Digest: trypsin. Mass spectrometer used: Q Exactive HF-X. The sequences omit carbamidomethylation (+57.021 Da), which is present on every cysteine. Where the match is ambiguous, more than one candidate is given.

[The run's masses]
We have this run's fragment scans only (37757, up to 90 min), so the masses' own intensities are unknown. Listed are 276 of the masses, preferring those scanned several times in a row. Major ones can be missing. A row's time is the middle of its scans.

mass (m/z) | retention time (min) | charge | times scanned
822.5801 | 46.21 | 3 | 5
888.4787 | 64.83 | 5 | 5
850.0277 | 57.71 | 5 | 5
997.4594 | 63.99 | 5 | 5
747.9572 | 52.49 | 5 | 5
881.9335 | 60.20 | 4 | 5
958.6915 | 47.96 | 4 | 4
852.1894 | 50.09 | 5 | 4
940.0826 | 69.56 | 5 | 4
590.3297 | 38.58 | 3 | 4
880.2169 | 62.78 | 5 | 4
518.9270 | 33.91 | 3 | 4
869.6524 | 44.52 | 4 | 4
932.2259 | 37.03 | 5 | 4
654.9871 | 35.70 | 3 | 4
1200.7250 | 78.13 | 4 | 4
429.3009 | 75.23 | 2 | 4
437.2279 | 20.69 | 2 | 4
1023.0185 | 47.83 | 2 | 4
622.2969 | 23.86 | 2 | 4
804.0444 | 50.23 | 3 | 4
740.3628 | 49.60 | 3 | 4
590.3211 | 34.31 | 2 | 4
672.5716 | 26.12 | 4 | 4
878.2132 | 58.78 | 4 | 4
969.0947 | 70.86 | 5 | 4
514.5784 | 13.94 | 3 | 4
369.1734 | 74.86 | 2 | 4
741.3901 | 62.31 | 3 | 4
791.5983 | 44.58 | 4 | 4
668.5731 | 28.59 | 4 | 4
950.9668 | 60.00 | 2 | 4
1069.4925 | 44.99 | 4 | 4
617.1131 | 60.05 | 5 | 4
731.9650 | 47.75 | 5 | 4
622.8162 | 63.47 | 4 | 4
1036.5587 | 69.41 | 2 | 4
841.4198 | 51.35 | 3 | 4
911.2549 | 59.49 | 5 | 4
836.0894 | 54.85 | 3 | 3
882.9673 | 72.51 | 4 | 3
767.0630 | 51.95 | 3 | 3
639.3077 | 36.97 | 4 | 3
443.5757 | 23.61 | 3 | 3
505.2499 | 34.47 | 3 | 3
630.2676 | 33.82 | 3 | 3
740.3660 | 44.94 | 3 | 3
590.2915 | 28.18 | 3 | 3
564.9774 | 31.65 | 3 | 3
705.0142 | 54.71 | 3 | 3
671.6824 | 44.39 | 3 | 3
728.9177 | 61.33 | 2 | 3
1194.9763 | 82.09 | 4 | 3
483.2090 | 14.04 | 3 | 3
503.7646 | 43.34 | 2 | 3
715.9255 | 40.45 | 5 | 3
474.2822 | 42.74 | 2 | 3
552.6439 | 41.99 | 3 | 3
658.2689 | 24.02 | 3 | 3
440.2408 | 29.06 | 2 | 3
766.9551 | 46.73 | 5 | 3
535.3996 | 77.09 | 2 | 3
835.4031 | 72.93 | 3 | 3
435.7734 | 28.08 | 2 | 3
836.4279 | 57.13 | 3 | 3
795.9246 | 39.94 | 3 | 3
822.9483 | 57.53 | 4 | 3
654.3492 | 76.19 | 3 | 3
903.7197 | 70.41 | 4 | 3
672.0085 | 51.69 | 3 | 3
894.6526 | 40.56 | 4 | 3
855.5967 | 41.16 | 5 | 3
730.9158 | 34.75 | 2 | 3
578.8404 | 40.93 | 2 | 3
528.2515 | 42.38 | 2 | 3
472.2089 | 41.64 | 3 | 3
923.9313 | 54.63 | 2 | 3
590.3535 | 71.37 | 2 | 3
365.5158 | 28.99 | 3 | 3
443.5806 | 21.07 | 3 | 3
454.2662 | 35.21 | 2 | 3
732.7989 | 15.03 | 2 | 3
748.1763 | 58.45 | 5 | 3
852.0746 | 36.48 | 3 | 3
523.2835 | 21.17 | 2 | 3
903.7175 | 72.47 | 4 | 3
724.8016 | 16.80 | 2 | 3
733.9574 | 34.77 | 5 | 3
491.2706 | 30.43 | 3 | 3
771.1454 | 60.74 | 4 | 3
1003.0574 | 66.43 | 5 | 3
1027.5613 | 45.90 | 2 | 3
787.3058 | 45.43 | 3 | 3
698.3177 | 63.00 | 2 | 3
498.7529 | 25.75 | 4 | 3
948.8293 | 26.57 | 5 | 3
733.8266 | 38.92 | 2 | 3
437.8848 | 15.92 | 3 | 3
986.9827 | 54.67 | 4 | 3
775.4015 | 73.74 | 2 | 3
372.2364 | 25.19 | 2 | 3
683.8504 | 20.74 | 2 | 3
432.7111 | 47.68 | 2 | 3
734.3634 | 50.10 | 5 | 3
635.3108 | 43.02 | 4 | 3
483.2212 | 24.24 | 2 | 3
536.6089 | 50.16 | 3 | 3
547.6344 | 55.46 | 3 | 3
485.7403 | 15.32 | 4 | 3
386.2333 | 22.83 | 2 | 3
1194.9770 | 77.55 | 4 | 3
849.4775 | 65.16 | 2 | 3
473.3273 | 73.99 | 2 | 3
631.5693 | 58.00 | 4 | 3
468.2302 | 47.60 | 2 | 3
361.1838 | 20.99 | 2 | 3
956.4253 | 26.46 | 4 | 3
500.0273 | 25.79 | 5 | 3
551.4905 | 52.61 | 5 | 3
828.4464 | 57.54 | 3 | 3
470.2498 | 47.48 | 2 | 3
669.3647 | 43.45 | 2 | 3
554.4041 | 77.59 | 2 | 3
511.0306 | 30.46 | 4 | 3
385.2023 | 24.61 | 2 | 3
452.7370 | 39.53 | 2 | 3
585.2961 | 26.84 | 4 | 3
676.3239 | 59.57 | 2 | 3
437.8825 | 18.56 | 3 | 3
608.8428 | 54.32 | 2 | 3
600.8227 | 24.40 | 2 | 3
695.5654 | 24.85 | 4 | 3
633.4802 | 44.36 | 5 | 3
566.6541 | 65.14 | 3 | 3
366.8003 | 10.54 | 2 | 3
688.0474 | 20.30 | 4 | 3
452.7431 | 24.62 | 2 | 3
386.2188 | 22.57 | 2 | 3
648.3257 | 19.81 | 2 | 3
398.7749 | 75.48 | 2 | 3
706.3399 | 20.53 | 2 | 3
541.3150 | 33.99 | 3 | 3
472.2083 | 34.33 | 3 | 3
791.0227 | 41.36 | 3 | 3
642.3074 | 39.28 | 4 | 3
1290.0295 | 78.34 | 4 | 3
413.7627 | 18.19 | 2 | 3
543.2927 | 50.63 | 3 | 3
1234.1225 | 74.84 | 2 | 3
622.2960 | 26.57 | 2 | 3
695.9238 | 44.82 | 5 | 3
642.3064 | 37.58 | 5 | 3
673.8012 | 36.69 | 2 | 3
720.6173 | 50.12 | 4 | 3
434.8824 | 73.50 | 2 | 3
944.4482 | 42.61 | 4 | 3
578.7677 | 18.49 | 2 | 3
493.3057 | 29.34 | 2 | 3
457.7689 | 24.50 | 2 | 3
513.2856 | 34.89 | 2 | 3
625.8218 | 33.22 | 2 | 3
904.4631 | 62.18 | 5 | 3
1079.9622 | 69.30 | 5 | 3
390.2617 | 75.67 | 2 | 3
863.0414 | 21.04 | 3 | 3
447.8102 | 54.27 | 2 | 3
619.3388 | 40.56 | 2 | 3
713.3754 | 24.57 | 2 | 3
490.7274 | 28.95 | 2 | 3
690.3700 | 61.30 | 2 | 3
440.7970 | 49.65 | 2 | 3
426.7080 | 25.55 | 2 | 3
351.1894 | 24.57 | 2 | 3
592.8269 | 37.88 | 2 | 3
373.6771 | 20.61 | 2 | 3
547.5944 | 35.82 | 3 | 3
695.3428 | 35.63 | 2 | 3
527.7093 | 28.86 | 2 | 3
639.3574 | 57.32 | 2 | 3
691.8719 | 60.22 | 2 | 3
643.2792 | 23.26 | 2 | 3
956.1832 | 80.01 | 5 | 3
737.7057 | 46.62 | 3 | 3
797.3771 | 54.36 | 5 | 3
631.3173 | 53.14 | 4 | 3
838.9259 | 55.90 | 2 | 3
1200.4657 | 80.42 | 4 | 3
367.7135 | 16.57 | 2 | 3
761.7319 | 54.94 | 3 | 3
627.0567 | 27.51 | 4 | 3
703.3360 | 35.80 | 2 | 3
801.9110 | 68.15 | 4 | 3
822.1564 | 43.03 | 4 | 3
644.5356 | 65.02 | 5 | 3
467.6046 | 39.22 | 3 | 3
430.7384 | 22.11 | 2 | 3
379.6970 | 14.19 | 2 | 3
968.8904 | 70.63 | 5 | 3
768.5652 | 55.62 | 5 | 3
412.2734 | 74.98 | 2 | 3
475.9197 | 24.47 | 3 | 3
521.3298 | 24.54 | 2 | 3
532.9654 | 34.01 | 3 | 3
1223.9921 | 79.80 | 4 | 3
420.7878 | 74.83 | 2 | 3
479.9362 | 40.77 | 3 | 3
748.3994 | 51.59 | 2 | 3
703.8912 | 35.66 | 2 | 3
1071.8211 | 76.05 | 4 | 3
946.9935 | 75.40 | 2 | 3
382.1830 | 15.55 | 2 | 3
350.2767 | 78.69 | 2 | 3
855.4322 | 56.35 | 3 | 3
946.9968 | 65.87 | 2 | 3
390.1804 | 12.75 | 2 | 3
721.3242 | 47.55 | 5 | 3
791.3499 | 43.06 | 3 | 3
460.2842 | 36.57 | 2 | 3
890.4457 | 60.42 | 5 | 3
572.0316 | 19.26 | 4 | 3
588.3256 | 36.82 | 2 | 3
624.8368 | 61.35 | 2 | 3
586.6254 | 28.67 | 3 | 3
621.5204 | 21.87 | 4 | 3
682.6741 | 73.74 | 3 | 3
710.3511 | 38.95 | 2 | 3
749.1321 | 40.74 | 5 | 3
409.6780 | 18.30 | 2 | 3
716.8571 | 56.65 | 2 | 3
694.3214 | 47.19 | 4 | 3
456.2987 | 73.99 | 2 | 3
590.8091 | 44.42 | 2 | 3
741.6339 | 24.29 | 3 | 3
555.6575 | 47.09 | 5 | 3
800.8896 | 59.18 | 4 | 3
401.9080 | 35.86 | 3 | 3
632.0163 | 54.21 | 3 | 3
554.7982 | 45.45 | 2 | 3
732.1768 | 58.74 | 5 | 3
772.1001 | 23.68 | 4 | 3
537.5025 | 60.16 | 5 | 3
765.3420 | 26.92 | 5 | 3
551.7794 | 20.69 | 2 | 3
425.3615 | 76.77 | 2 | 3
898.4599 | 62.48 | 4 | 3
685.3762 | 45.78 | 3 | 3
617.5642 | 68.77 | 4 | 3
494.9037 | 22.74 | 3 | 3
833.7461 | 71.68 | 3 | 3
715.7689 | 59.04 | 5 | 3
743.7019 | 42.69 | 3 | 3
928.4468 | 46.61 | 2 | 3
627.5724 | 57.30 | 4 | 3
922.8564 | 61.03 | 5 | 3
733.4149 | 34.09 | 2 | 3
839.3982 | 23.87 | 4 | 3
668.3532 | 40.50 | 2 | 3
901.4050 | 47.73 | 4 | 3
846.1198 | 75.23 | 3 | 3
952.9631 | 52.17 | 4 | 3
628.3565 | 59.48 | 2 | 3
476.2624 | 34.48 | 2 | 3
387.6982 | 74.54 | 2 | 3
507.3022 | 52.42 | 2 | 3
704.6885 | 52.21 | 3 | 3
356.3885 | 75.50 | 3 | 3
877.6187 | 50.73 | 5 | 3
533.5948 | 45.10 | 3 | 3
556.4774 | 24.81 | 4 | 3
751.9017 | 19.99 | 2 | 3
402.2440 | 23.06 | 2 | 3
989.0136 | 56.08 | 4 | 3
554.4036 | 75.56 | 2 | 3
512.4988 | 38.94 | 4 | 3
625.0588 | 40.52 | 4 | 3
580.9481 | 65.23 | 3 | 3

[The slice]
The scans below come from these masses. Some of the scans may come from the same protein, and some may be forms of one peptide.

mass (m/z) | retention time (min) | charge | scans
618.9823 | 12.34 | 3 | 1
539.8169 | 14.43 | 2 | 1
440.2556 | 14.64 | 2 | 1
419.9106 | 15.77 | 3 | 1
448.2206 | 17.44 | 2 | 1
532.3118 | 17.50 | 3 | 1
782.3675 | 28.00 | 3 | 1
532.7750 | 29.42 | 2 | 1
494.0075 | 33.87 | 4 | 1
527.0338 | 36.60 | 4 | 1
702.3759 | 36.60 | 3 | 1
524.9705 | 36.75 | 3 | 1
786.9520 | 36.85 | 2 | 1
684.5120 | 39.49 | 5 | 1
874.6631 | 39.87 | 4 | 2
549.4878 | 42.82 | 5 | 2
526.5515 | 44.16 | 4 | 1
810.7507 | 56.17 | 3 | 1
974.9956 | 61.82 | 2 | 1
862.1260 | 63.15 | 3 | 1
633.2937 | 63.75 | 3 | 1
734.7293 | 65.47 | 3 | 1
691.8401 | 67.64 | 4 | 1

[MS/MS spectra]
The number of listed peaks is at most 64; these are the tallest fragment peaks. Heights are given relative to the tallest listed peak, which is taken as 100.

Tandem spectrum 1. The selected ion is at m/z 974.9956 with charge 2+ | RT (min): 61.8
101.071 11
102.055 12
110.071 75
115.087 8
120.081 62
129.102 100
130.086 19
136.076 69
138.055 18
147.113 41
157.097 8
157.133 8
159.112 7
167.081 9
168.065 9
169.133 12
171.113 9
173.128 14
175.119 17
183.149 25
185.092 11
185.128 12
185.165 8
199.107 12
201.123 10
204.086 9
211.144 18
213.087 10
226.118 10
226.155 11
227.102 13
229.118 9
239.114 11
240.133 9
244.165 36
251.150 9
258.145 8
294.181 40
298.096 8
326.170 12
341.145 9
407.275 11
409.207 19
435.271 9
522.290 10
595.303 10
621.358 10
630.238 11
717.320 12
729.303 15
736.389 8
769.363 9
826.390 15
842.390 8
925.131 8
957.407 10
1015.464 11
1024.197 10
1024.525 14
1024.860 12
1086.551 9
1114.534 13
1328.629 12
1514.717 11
Ranked matches:
1. ALLHCEGSFVVDVIDFK - confident
Peak annotations: 102.055 -> imm E; 110.071 -> imm H; 120.081 -> imm F; 129.102 -> y1-H2O; 130.086 -> y1-NH3; 147.113 -> y1; 157.133 -> a2; 185.128 -> b2; 294.181 -> y2; 407.275 -> a4; 409.207 -> y3; 435.271 -> b4; 522.290 -> y4; 595.303 -> b5; 621.358 -> y5; 736.389 -> y6; 826.390 -> y14²⁺; 1015.464 -> b9; 1114.534 -> b10; 1328.629 -> b12; 1514.717 -> y13

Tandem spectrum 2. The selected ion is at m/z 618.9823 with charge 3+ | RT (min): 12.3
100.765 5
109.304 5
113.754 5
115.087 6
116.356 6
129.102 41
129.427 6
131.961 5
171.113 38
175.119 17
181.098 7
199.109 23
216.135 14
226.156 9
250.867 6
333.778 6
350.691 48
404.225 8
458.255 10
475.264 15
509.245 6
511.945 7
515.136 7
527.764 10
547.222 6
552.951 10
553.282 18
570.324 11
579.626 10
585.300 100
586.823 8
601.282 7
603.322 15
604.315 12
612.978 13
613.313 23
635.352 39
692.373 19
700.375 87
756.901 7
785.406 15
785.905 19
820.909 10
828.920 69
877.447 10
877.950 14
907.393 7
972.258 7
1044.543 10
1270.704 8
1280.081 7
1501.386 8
Ranked matches:
1. TPSGENPKESKPQAGTAR - confident
Peak annotations: 171.113 -> a2; 175.119 -> y1; 181.098 -> b2-H2O; 199.109 -> b2; 216.135 -> int SK; 226.156 -> int PK; 350.691 -> y7²⁺; 404.225 -> y4; 458.255 -> y9²⁺; 475.264 -> y5; 552.951 -> y16³⁺; 553.282 -> y16³⁺ 13C; 570.324 -> int PKESK; 585.300 -> y17³⁺; 586.823 -> y11²⁺; 603.322 -> y6; 612.978 -> precursor-H2O³⁺; 613.313 -> precursor-NH3³⁺; 635.352 -> y12²⁺; 692.373 -> y13²⁺; 700.375 -> y7; 756.901 -> y14²⁺; 785.406 -> y15²⁺; 785.905 -> y15²⁺ 13C; 828.920 -> y16²⁺; 877.447 -> y17²⁺; 877.950 -> y17²⁺ 13C; 1044.543 -> y10

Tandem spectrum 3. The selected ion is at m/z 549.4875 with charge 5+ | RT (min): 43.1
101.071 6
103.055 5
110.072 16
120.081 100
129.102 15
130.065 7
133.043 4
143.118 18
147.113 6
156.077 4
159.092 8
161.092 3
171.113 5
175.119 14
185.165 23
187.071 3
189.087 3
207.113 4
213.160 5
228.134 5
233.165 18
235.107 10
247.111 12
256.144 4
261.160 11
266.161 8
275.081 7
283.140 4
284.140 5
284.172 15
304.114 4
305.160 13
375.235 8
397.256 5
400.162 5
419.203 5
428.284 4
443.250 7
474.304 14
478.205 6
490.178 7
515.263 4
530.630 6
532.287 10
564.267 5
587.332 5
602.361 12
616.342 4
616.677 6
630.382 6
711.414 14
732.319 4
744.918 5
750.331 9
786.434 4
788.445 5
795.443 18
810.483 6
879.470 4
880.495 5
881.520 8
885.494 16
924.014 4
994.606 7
Ranked matches:
1. IFTSDADFSGITNDHKLAVSQVIHK - confident
Peak annotations: 101.071 -> imm Q; 110.072 -> imm H; 120.081 -> imm F; 129.102 -> y1-H2O; 143.118 -> int GI-CO; 147.113 -> y1; 161.092 -> int TS-CO; 171.113 -> int GI; 185.165 -> int VI-CO; 187.071 -> int DA; 189.087 -> int TS; 207.113 -> int FS-CO; 213.160 -> int VI; 228.134 -> int QV; 233.165 -> a2; 235.107 -> int FS; 261.160 -> b2; 266.161 -> y2-H2O; 284.172 -> y2; 304.114 -> int TSD; 397.256 -> y3; 530.630 -> y14³⁺; 564.267 -> b5; 587.332 -> y16³⁺; 616.342 -> y17³⁺; 616.677 -> y17³⁺ 13C; 630.382 -> y11²⁺; 711.414 -> y6; 732.319 -> b7-H2O; 744.918 -> y13²⁺; 750.331 -> b7; 786.434 -> y14-H2O²⁺; 795.443 -> y14²⁺; 810.483 -> y7; 880.495 -> y16²⁺; 881.520 -> y8; 924.014 -> y17²⁺; 994.606 -> y9

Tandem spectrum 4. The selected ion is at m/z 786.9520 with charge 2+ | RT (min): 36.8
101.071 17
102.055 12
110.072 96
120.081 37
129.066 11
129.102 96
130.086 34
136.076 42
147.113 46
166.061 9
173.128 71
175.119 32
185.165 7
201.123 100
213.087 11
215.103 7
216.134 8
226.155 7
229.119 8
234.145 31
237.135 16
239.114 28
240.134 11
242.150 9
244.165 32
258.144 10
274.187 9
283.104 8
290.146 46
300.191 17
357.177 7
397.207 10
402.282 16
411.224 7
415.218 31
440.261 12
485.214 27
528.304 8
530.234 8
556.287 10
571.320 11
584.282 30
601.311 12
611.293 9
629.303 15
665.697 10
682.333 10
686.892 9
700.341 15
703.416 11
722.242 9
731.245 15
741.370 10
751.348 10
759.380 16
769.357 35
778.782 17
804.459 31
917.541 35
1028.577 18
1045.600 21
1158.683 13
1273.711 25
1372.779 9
Ranked matches:
1. SLVDLQLTNNKISK - confident
Peak annotations: 101.071 -> imm Q; 129.102 -> y1-H2O; 130.086 -> y1-NH3; 147.113 -> y1; 173.128 -> a2; 201.123 -> b2; 216.134 -> y2-H2O; 234.145 -> y2; 300.191 -> b3; 357.177 -> int DLQ; 397.207 -> b4-H2O; 415.218 -> b4; 528.304 -> b5; 686.892 -> y12²⁺; 703.416 -> y6; 804.459 -> y7; 917.541 -> y8; 1028.577 -> y9-NH3; 1045.600 -> y9; 1158.683 -> y10; 1273.711 -> y11; 1372.779 -> y12

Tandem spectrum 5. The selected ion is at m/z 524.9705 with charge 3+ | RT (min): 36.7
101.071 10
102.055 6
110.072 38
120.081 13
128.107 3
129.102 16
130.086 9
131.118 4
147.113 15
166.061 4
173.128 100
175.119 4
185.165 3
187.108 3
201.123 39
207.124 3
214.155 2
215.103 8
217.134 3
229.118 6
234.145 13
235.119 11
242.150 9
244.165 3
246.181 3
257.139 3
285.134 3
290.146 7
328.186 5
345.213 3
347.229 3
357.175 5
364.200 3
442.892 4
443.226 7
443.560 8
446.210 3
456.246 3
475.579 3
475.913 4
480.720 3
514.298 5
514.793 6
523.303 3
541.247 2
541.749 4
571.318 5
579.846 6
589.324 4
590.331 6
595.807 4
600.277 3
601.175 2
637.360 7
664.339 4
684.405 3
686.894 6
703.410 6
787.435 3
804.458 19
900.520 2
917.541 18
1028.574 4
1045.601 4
Same neutral mass as scan 4, at another charge and at about the same time. The peaks in common include scan 4's b2, y1, y2, y6, y7, y8, y9 and y12²⁺.
Ranked matches:
1. SLVDLQLTNNKISK - confident
Peak annotations: 101.071 -> imm Q; 129.102 -> y1-H2O; 130.086 -> y1-NH3; 147.113 -> y1; 173.128 -> a2; 187.108 -> int VD-CO; 201.123 -> b2; 214.155 -> int LQ-CO; 215.103 -> int VD; 229.118 -> int DL; 234.145 -> y2; 242.150 -> int LQ; 328.186 -> int LVD; 347.229 -> y3; 357.175 -> int DLQ; 443.226 -> int LTNN; 456.246 -> int VDLQ; 514.298 -> y9-H2O²⁺; 514.793 -> y9-NH3²⁺; 523.303 -> y9²⁺; 579.846 -> y10²⁺; 637.360 -> y11²⁺; 686.894 -> y12²⁺; 703.410 -> y6; 787.435 -> y7-NH3; 804.458 -> y7; 900.520 -> y8-NH3; 917.541 -> y8; 1028.574 -> y9-NH3; 1045.601 -> y9

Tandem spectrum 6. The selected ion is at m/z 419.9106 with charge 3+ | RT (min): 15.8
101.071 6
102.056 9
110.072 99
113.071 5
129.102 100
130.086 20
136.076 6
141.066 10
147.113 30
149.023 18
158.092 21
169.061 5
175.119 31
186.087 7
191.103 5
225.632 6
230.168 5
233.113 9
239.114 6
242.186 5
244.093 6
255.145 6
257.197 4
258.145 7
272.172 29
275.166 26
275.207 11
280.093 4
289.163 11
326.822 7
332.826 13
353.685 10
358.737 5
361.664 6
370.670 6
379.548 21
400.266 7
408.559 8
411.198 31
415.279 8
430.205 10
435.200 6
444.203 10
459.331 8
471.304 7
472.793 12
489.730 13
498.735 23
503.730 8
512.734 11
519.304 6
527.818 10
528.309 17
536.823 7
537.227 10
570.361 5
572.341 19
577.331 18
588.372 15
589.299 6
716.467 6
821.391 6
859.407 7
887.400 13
Ranked matches:
1. NAQDLKEAIKK - confident
Peak annotations: 101.071 -> imm Q; 102.056 -> imm E; 129.102 -> y1-H2O; 130.086 -> y1-NH3; 147.113 -> y1; 158.092 -> a2; 169.061 -> b2-NH3; 186.087 -> b2; 230.168 -> y4²⁺; 257.197 -> y2-H2O; 275.207 -> y2; 358.737 -> y6²⁺; 415.279 -> y7²⁺; 459.331 -> y4; 472.793 -> y8²⁺; 527.818 -> y9-H2O²⁺; 528.309 -> y9-NH3²⁺; 536.823 -> y9²⁺; 570.361 -> y5-H2O; 572.341 -> y10²⁺; 588.372 -> y5; 716.467 -> y6

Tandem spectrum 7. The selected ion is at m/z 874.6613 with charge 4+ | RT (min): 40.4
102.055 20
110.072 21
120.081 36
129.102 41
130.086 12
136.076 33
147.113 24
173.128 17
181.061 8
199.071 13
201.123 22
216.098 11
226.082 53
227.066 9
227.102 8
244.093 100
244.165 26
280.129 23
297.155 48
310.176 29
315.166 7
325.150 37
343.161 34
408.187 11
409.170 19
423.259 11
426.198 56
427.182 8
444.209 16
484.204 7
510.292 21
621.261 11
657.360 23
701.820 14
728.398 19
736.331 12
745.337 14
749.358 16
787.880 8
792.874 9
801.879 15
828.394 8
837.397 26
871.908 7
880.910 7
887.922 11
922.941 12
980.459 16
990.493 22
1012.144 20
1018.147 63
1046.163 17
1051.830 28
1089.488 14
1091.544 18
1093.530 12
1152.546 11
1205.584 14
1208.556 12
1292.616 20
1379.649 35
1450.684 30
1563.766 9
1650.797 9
Ranked matches:
1. ENVTPEEQHKGTSVDGHSLASSNTDFAFSLYK - confident
Peak annotations: 102.055 -> a1; 110.072 -> imm H; 120.081 -> imm F; 129.102 -> y1-H2O; 130.086 -> y1-NH3; 136.076 -> imm Y; 147.113 -> y1; 173.128 -> int VT-CO; 201.123 -> int VT; 216.098 -> a2; 226.082 -> b2-H2O; 227.066 -> b2-NH3; 227.102 -> int PE; 244.093 -> b2; 310.176 -> y2; 315.166 -> a3; 325.150 -> b3-H2O; 343.161 -> b3; 423.259 -> y3; 426.198 -> b4-H2O; 427.182 -> b4-NH3; 444.209 -> b4; 484.204 -> int PEEQ; 510.292 -> y4; 621.261 -> int PEEQH; 657.360 -> y5; 728.398 -> y6; 749.358 -> int PEEQHK; 922.941 -> y17²⁺; 980.459 -> y18²⁺; 990.493 -> y8; 1018.147 -> y28³⁺; 1051.830 -> y29³⁺; 1091.544 -> y9; 1152.546 -> y22²⁺; 1205.584 -> y10; 1292.616 -> y11; 1379.649 -> y12; 1450.684 -> y13; 1563.766 -> y14; 1650.797 -> y15

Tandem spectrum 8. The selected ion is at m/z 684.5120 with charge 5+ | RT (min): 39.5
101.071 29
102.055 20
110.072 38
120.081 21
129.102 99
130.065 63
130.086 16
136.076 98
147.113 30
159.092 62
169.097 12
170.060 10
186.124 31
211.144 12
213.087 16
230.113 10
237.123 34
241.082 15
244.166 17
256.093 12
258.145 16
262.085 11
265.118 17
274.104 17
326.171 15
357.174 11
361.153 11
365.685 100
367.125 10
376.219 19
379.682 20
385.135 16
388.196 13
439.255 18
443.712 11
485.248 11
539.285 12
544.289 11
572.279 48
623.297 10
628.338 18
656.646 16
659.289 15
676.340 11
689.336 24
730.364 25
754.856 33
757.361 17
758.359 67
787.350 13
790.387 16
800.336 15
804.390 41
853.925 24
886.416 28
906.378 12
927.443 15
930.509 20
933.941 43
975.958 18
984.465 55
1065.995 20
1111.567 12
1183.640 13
Ranked matches:
1. VDRNSWQEGDTYTCVVMHEALHNHYTQK - confident
Peak annotations: 101.071 -> imm Q; 102.055 -> imm E; 110.072 -> imm H; 129.102 -> y1-H2O; 130.086 -> y1-NH3; 136.076 -> imm Y; 147.113 -> y1; 159.092 -> imm W; 230.113 -> int TQ; 237.123 -> int TY-CO; 256.093 -> int GDT-H2O; 258.145 -> y2-NH3; 262.085 -> int TC; 265.118 -> int TY; 274.104 -> int GDT; 361.153 -> int TCV; 376.219 -> y3; 379.682 -> b6²⁺; 443.712 -> b7²⁺; 485.248 -> b4; 539.285 -> y4; 572.279 -> b5; 656.646 -> y16³⁺; 676.340 -> y5; 689.336 -> y11²⁺; 730.364 -> a6; 754.856 -> y12²⁺; 758.359 -> b6; 790.387 -> y6; 804.390 -> y13²⁺; 853.925 -> y14²⁺; 886.416 -> b7; 906.378 -> b15²⁺; 927.443 -> y7; 933.941 -> y15²⁺; 975.958 -> y16-NH3²⁺; 984.465 -> y16²⁺; 1065.995 -> y17²⁺; 1111.567 -> y9

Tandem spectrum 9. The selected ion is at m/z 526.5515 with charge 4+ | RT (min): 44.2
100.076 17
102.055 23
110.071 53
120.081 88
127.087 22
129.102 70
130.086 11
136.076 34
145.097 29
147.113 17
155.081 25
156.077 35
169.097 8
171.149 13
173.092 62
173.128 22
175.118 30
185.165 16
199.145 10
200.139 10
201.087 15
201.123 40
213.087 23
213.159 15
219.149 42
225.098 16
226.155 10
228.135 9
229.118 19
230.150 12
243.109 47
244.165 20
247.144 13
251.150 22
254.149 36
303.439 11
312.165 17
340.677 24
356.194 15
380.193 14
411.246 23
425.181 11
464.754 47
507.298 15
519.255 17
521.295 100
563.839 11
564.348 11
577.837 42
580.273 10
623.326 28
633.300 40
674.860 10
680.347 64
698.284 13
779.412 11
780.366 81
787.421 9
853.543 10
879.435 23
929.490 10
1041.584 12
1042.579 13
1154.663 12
Ranked matches:
1. AAGHVLHLELLVAVGPDVHR - fairly confident
Peak annotations: 102.055 -> imm E; 110.071 -> imm H; 175.118 -> y1; 228.135 -> int AVG; 254.149 -> int VGP; 312.165 -> y5²⁺; 340.677 -> y6²⁺; 380.193 -> int HLE; 411.246 -> y3; 464.754 -> b9²⁺; 521.295 -> b10²⁺; 577.837 -> b11²⁺; 623.326 -> y5; 680.347 -> y6; 779.412 -> y7; 1041.584 -> b10; 1042.579 -> b10 13C; 1154.663 -> b11

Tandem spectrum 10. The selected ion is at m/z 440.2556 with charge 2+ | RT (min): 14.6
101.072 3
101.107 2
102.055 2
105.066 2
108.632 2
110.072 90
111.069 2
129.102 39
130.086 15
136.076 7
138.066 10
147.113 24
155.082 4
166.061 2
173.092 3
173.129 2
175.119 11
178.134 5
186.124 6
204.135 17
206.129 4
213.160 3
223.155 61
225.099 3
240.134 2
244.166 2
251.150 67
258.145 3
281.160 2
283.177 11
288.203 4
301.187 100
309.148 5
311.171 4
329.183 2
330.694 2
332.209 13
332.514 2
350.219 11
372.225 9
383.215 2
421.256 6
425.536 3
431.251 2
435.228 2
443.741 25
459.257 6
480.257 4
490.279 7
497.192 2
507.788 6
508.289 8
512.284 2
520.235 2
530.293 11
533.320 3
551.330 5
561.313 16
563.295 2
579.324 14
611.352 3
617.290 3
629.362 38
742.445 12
Ranked matches:
1. HLVASAPGK - confident
Peak annotations: 101.107 -> imm K; 110.072 -> imm H; 129.102 -> y1-H2O; 130.086 -> y1-NH3; 147.113 -> y1; 155.082 -> int PG; 186.124 -> y2-H2O; 204.135 -> y2; 213.160 -> int LV; 223.155 -> a2; 240.134 -> int VAS-H2O; 251.150 -> b2; 258.145 -> int VAS; 281.160 -> b6-H2O²⁺; 283.177 -> y3-H2O; 301.187 -> y3; 329.183 -> int VASA; 332.209 -> b3-H2O; 350.219 -> b3; 372.225 -> y4; 421.256 -> b4; 431.251 -> precursor-H2O²⁺; 459.257 -> y5; 490.279 -> b5-H2O; 508.289 -> b5; 512.284 -> y6-H2O; 530.293 -> y6; 551.330 -> a6; 561.313 -> b6-H2O; 579.324 -> b6; 611.352 -> y7-H2O; 629.362 -> y7; 742.445 -> y8

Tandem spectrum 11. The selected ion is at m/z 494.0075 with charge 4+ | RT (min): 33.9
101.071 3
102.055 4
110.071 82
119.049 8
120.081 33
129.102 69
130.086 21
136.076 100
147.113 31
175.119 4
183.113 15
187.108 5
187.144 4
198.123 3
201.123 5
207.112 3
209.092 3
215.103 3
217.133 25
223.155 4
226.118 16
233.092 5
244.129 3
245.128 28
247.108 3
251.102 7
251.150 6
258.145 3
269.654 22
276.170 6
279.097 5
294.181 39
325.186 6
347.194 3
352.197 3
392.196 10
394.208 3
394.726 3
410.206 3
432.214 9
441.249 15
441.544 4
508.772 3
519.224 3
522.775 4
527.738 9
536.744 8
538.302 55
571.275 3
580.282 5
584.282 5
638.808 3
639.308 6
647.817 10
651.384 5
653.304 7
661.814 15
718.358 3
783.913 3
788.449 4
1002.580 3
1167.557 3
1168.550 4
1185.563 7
Ranked matches:
1. YDKNQNAHTIHLPFFK - confident
Peak annotations: 101.071 -> imm Q; 110.071 -> imm H; 120.081 -> imm F; 129.102 -> y1-H2O; 130.086 -> y1-NH3; 136.076 -> imm Y; 147.113 -> y1; 217.133 -> int PF-CO; 223.155 -> int IH-CO; 244.129 -> int DK; 245.128 -> int PF; 251.102 -> a2; 251.150 -> int IH; 269.654 -> y4²⁺; 276.170 -> y2-H2O; 279.097 -> b2; 294.181 -> y2; 352.197 -> int HTI; 392.196 -> int PFF; 394.726 -> y6²⁺; 441.249 -> y3; 441.544 -> b11³⁺; 527.738 -> b9-H2O²⁺; 536.744 -> b9²⁺; 538.302 -> y4; 584.282 -> b10-H2O²⁺; 651.384 -> y5; 653.304 -> b11-NH3²⁺; 661.814 -> b11²⁺; 718.358 -> b12²⁺; 783.913 -> y13²⁺; 788.449 -> y6; 1002.580 -> y8; 1167.557 -> b10-H2O; 1185.563 -> b10

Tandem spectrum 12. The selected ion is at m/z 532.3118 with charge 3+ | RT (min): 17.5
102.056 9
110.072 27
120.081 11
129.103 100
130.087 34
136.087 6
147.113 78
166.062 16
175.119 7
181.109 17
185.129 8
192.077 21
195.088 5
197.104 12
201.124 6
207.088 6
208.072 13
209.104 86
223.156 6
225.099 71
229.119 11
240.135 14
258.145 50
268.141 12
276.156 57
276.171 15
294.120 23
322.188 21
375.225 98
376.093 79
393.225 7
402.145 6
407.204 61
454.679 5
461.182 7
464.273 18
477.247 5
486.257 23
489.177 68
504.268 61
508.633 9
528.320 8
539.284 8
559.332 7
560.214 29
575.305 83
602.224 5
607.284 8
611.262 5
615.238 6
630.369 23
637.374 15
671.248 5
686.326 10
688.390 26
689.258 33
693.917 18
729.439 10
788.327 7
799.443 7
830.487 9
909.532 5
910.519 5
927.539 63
Ranked matches:
1. AHIAFKPTVAQQRK - confident
Peak annotations: 110.072 -> imm H; 120.081 -> imm F; 129.103 -> y1-H2O; 130.087 -> y1-NH3; 147.113 -> y1; 181.109 -> a2; 209.104 -> b2; 322.188 -> b3; 393.225 -> b4; 464.273 -> y8²⁺; 508.633 -> y13³⁺; 528.320 -> y9²⁺; 559.332 -> y4; 630.369 -> y5; 637.374 -> y11²⁺; 693.917 -> y12²⁺; 729.439 -> y6; 830.487 -> y7; 909.532 -> y8-H2O; 910.519 -> y8-NH3; 927.539 -> y8

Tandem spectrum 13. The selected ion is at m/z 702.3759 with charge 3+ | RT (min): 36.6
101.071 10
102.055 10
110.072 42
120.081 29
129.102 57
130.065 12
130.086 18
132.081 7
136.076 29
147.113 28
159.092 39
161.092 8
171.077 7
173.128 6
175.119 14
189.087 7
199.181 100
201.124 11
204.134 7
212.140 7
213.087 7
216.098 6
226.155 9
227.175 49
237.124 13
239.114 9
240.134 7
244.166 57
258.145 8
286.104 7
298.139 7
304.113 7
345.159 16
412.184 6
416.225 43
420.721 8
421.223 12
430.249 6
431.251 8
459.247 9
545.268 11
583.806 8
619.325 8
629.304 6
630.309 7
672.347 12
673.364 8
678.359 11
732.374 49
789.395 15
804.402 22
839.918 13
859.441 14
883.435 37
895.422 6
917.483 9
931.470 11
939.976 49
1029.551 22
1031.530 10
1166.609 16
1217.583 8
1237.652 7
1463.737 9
Ranked matches:
1. LILSTNPEAHGLWKEPGSR - confident
Peak annotations: 102.055 -> imm E; 110.072 -> imm H; 159.092 -> imm W; 161.092 -> int ST-CO; 171.077 -> int ST-H2O; 173.128 -> int LS-CO; 175.119 -> y1; 189.087 -> int ST; 199.181 -> a2; 201.124 -> int LS; 216.098 -> int TN; 227.175 -> b2; 240.134 -> int KE-H2O; 258.145 -> int KE; 298.139 -> int PEA; 412.184 -> int NPEA; 416.225 -> y4; 421.223 -> y7-H2O²⁺; 545.268 -> y5; 583.806 -> y10²⁺; 619.325 -> y11²⁺; 673.364 -> y6; 732.374 -> y13²⁺; 789.395 -> y14²⁺; 839.918 -> y15²⁺; 859.441 -> y7; 883.435 -> y16²⁺; 931.470 -> y17-NH3²⁺; 939.976 -> y17²⁺; 1029.551 -> y9; 1166.609 -> y10; 1237.652 -> y11; 1463.737 -> y13

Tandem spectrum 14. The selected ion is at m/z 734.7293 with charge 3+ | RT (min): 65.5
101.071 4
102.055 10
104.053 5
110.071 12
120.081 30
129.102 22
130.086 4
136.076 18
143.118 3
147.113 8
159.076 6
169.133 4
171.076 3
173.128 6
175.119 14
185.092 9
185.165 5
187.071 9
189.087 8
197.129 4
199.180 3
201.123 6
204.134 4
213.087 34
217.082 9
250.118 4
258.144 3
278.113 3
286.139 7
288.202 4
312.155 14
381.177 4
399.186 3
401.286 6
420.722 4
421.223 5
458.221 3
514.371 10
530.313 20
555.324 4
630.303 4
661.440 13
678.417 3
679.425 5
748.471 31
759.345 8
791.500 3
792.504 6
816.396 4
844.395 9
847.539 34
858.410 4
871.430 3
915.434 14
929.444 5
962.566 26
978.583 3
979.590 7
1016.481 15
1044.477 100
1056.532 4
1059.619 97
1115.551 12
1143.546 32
Ranked matches:
1. DAVLRCEAEVPDVSFLLLR - fairly confident
Peak annotations: 102.055 -> imm E; 120.081 -> imm F; 159.076 -> a2; 169.133 -> int VP-CO; 175.119 -> y1; 185.092 -> int PD-CO; 187.071 -> b2; 197.129 -> int VP; 213.087 -> int PD; 258.144 -> a3; 286.139 -> b3; 288.202 -> y2; 312.155 -> int VPD; 399.186 -> int PDVS; 401.286 -> y3; 458.221 -> b8²⁺; 514.371 -> y4; 530.313 -> y9²⁺; 555.324 -> b5; 661.440 -> y5; 748.471 -> y6; 844.395 -> b7; 847.539 -> y7; 915.434 -> b8; 962.566 -> y8; 1016.481 -> a9; 1044.477 -> b9; 1059.619 -> y9; 1115.551 -> a10; 1143.546 -> b10

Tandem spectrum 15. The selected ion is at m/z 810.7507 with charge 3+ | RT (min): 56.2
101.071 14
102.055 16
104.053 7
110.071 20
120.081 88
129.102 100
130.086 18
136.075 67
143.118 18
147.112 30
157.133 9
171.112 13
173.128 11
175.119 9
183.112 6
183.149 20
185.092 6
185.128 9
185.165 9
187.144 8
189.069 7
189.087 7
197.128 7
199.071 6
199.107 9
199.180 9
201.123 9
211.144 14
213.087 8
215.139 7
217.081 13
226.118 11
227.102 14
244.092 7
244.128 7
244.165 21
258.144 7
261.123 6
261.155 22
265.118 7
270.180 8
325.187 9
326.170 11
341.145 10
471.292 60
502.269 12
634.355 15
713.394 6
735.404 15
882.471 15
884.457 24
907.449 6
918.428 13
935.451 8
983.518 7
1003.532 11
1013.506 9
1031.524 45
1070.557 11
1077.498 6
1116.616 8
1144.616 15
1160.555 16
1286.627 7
Ranked matches:
1. SNIRIENGFLSESTFTYPLNK - confident
Peak annotations: 102.055 -> imm E; 120.081 -> imm F; 129.102 -> y1-H2O; 130.086 -> y1-NH3; 136.075 -> imm Y; 147.112 -> y1; 173.128 -> int LS-CO; 183.112 -> int LS-H2O; 183.149 -> int PL-CO; 189.087 -> int ST; 199.071 -> int SE-H2O; 201.123 -> int LS; 211.144 -> int PL; 217.081 -> int SE; 244.092 -> int EN; 244.128 -> y2-NH3; 261.123 -> int YP; 261.155 -> y2; 265.118 -> int TY; 325.187 -> int PLN; 471.292 -> y4; 634.355 -> y5; 713.394 -> b6; 735.404 -> y6; 882.471 -> y7; 884.457 -> b8; 983.518 -> y8; 1003.532 -> a9; 1013.506 -> b9-H2O; 1031.524 -> b9; 1070.557 -> y9; 1116.616 -> a10; 1144.616 -> b10; 1286.627 -> y11

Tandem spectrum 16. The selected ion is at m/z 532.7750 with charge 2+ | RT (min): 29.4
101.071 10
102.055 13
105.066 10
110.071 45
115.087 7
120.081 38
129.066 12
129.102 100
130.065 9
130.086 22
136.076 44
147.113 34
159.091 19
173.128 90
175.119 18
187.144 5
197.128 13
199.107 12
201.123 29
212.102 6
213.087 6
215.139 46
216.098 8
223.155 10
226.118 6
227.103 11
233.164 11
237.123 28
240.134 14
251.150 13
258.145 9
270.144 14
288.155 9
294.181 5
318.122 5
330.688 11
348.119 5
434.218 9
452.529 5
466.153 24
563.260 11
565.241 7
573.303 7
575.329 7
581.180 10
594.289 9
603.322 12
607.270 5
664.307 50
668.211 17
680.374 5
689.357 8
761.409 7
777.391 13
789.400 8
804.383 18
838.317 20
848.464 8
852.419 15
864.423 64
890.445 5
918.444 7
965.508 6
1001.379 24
Ranked matches:
1. SLSITEVCR - confident
Peak annotations: 102.055 -> imm E; 173.128 -> a2; 175.119 -> y1; 201.123 -> b2; 270.144 -> b3-H2O; 288.155 -> b3; 318.122 -> y2-NH3; 434.218 -> y3; 563.260 -> y4; 664.307 -> y5; 777.391 -> y6; 864.423 -> y7

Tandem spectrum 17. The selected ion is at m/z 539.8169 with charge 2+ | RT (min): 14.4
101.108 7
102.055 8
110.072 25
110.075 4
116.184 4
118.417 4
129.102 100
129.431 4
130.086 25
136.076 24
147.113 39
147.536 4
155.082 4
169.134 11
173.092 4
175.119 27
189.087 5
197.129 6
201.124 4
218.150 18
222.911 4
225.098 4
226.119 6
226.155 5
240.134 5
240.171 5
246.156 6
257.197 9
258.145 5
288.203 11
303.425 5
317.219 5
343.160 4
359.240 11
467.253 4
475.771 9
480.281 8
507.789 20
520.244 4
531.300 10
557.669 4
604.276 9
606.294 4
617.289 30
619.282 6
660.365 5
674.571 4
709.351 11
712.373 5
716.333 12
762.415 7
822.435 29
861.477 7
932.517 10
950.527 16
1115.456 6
Ranked matches:
1. KKINDYVAK - confident
Peak annotations: 101.108 -> a1; 129.102 -> y1-H2O; 130.086 -> y1-NH3; 136.076 -> imm Y; 147.113 -> y1; 201.124 -> y2-NH3; 218.150 -> y2; 240.171 -> b2-NH3; 257.197 -> b2; 317.219 -> y3; 343.160 -> int IND; 467.253 -> y8-NH3²⁺; 475.771 -> y8²⁺; 480.281 -> y4; 531.300 -> precursor-NH3²⁺; 709.351 -> y6; 762.415 -> b6; 822.435 -> y7; 861.477 -> b7; 932.517 -> b8; 950.527 -> y8

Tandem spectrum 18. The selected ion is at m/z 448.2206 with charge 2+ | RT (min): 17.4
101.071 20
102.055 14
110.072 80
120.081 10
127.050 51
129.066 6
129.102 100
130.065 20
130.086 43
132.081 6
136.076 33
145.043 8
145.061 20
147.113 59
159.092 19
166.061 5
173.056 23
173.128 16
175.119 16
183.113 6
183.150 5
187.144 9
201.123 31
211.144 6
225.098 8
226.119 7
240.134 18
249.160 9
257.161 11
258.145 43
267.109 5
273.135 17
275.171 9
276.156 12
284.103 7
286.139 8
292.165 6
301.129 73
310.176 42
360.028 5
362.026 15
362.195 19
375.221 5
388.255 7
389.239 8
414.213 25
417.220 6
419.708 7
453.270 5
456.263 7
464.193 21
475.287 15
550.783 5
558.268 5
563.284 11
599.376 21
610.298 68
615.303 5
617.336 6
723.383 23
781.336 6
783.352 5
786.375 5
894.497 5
Ranked matches:
1. GDLYHYK - leaning
Peak annotations: 110.072 -> imm H; 129.102 -> y1-H2O; 130.086 -> y1-NH3; 136.076 -> imm Y; 145.061 -> a2; 147.113 -> y1; 173.056 -> b2; 258.145 -> a3; 286.139 -> b3; 292.165 -> y2-H2O; 310.176 -> y2; 362.195 -> y5²⁺; 414.213 -> int LYH; 419.708 -> y6²⁺; 464.193 -> int YHY; 610.298 -> y4; 723.383 -> y5

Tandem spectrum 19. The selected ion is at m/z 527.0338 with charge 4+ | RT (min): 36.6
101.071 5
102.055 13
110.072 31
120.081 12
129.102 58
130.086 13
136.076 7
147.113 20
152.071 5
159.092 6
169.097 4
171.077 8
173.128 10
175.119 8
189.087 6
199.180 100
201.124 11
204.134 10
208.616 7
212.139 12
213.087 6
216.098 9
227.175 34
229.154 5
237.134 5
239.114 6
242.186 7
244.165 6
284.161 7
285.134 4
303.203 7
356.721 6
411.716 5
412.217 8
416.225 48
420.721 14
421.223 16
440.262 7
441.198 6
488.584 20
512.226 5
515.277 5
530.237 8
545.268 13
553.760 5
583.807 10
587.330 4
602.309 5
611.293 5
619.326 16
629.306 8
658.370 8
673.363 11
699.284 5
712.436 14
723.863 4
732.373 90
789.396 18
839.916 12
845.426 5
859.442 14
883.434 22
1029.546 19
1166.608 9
Same neutral mass as scan 13, in a different charge state and at about the same time. Shared peaks include scan 13's y9, y10, y10²⁺, y11²⁺, y13²⁺, y14²⁺, y15²⁺ and y16²⁺.
Ranked matches:
1. LILSTNPEAHGLWKEPGSR - confident
Peak annotations: 102.055 -> imm E; 110.072 -> imm H; 159.092 -> imm W; 171.077 -> int ST-H2O; 173.128 -> int LS-CO; 175.119 -> y1; 189.087 -> int ST; 199.180 -> a2; 201.124 -> int LS; 208.616 -> y4²⁺; 216.098 -> int TN; 227.175 -> b2; 412.217 -> int KEPG; 416.225 -> y4; 421.223 -> y7-H2O²⁺; 488.584 -> y13³⁺; 515.277 -> y9²⁺; 545.268 -> y5; 583.807 -> y10²⁺; 619.326 -> y11²⁺; 673.363 -> y6; 723.863 -> y13-NH3²⁺; 732.373 -> y13²⁺; 789.396 -> y14²⁺; 839.916 -> y15²⁺; 859.442 -> y7; 883.434 -> y16²⁺; 1029.546 -> y9; 1166.608 -> y10

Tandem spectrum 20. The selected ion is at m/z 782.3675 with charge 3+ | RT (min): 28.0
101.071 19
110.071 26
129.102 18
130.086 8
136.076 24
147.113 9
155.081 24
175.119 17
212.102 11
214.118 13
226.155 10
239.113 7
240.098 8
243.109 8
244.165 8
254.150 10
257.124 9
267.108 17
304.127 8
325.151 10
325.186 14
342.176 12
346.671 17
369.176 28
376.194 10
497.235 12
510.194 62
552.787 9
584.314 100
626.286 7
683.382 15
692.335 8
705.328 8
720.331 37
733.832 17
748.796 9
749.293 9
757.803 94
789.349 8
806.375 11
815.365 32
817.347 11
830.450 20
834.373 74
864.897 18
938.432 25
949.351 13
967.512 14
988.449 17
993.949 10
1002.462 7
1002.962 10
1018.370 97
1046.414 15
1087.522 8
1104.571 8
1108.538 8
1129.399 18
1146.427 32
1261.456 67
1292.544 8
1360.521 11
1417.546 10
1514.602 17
Ranked matches:
1. VNQQFVYSCDHHFVPPSQR - confident
Peak annotations: 101.071 -> imm Q; 110.071 -> imm H; 136.076 -> imm Y; 175.119 -> y1; 214.118 -> b2; 325.151 -> b3-NH3; 342.176 -> b3; 497.235 -> int FVYS; 552.787 -> y9²⁺; 584.314 -> y5; 683.382 -> y6; 733.832 -> y12²⁺; 815.365 -> y13²⁺; 830.450 -> y7; 864.897 -> y14²⁺; 938.432 -> y15²⁺; 967.512 -> y8; 993.949 -> y16-NH3²⁺; 1002.462 -> y16²⁺; 1002.962 -> y16²⁺ 13C; 1104.571 -> y9

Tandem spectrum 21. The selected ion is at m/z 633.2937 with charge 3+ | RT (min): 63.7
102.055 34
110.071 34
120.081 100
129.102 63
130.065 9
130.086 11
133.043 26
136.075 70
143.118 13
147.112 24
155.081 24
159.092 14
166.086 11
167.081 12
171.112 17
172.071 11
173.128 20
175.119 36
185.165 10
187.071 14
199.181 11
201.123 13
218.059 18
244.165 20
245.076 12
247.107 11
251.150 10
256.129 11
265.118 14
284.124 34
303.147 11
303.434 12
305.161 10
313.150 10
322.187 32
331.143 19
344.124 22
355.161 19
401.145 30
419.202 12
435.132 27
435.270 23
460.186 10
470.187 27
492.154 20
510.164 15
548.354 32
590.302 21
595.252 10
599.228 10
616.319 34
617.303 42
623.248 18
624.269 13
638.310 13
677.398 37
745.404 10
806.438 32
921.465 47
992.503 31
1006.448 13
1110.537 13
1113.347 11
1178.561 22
Ranked matches:
1. EYCGIPGEADEELLRF - confident
Peak annotations: 102.055 -> a1; 120.081 -> imm F; 133.043 -> imm C(cam); 136.075 -> imm Y; 143.118 -> int GI-CO; 155.081 -> int PG; 166.086 -> y1; 171.112 -> int GI; 187.071 -> int GE; 218.059 -> int CG; 245.076 -> int DE; 265.118 -> a2; 284.124 -> int PGE; 305.161 -> y2-NH3; 322.187 -> y2; 331.143 -> int CGI; 355.161 -> int PGEA; 435.132 -> b3-H2O; 435.270 -> y3; 470.187 -> int PGEAD; 492.154 -> b4-H2O; 510.164 -> b4; 548.354 -> y4; 595.252 -> a5; 599.228 -> int PGEADE; 623.248 -> b5; 638.310 -> y11²⁺; 677.398 -> y5; 806.438 -> y6; 921.465 -> y7; 992.503 -> y8; 1178.561 -> y10

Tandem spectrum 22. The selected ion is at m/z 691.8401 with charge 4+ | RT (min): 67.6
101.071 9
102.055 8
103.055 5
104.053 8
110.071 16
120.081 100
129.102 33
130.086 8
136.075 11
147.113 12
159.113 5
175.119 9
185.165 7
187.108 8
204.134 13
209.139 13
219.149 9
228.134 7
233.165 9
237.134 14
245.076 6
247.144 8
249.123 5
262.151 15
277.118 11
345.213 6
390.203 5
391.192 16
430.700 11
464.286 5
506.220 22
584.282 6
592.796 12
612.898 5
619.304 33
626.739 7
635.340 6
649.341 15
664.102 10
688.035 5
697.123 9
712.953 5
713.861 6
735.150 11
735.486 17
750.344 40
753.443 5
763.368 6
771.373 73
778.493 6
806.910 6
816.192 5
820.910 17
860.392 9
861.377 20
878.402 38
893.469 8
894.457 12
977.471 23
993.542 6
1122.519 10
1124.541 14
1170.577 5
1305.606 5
Ranked matches:
1. HVFKLQGMENLEDVFVQMLDESR - confident
Peak annotations: 101.071 -> imm Q; 102.055 -> imm E; 104.053 -> imm M; 110.071 -> imm H; 120.081 -> imm F; 175.119 -> y1; 209.139 -> a2; 219.149 -> int VF-CO; 228.134 -> int NL; 237.134 -> b2; 245.076 -> int ED; 247.144 -> int VF; 262.151 -> y2; 391.192 -> y3; 430.700 -> y7-H2O²⁺; 506.220 -> y4; 584.282 -> b10-NH3²⁺; 592.796 -> b10²⁺; 619.304 -> y5; 649.341 -> b11²⁺; 713.861 -> b12²⁺; 750.344 -> y6; 753.443 -> b6; 771.373 -> b13²⁺; 820.910 -> b14²⁺; 860.392 -> y7-H2O; 861.377 -> y7-NH3; 878.402 -> y7; 977.471 -> y8; 1124.541 -> y9

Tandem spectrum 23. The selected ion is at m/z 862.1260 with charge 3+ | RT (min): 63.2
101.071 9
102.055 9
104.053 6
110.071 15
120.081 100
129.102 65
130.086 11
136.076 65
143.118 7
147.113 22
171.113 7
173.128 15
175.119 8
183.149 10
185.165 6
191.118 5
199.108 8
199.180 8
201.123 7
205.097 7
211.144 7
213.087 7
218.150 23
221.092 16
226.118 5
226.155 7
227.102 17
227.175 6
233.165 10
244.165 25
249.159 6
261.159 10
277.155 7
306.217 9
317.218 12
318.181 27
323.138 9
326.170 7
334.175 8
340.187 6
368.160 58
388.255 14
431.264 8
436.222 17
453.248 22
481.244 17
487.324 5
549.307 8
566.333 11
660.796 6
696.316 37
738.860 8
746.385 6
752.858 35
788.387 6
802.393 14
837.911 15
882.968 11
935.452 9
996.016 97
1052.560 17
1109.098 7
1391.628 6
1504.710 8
Ranked matches:
1. YGFLLPESYIRPTCSEALVAVAK - fairly confident
Peak annotations: 102.055 -> imm E; 120.081 -> imm F; 129.102 -> y1-H2O; 130.086 -> y1-NH3; 136.076 -> imm Y; 143.118 -> int VA-CO; 147.113 -> y1; 171.113 -> int VA; 183.149 -> int LP-CO; 199.108 -> int PT; 199.180 -> int LL-CO; 201.123 -> y2-NH3; 205.097 -> int GF; 211.144 -> int LP; 218.150 -> y2; 221.092 -> b2; 227.102 -> int PE; 227.175 -> int LL; 233.165 -> int FL-CO; 244.165 -> y5²⁺; 249.159 -> int YI-CO; 261.159 -> int FL; 277.155 -> int YI; 317.218 -> y3; 318.181 -> int GFL; 340.187 -> int LPE; 368.160 -> b3; 388.255 -> y4; 431.264 -> int GFLL; 453.248 -> a4; 481.244 -> b4; 487.324 -> y5; 746.385 -> int PESYIR; 882.968 -> y16²⁺; 996.016 -> y18²⁺; 1052.560 -> y19²⁺; 1109.098 -> y20²⁺

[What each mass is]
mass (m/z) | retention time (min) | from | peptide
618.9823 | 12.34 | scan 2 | TPSGENPKESKPQAGTAR
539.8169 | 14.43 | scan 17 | KKINDYVAK
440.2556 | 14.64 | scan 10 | HLVASAPGK
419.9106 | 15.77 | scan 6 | NAQDLKEAIKK
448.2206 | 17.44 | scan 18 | GDLYHYK (uncertain)
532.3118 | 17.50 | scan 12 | AHIAFKPTVAQQRK
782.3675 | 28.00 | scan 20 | VNQQFVYSCDHHFVPPSQR
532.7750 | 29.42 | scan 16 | SLSITEVCR
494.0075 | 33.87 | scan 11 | YDKNQNAHTIHLPFFK
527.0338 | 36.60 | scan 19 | LILSTNPEAHGLWKEPGSR
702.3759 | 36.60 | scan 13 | LILSTNPEAHGLWKEPGSR
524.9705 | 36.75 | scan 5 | SLVDLQLTNNKISK
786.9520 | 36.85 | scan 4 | SLVDLQLTNNKISK
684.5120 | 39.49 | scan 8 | VDRNSWQEGDTYTCVVMHEALHNHYTQK
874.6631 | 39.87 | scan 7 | ENVTPEEQHKGTSVDGHSLASSNTDFAFSLYK
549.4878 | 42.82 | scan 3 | IFTSDADFSGITNDHKLAVSQVIHK
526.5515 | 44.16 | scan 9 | AAGHVLHLELLVAVGPDVHR
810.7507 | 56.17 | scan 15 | SNIRIENGFLSESTFTYPLNK
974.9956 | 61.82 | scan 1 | ALLHCEGSFVVDVIDFK
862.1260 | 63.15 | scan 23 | YGFLLPESYIRPTCSEALVAVAK
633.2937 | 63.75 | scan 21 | EYCGIPGEADEELLRF
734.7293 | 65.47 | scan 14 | DAVLRCEAEVPDVSFLLLR
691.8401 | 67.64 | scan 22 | HVFKLQGMENLEDVFVQMLDESR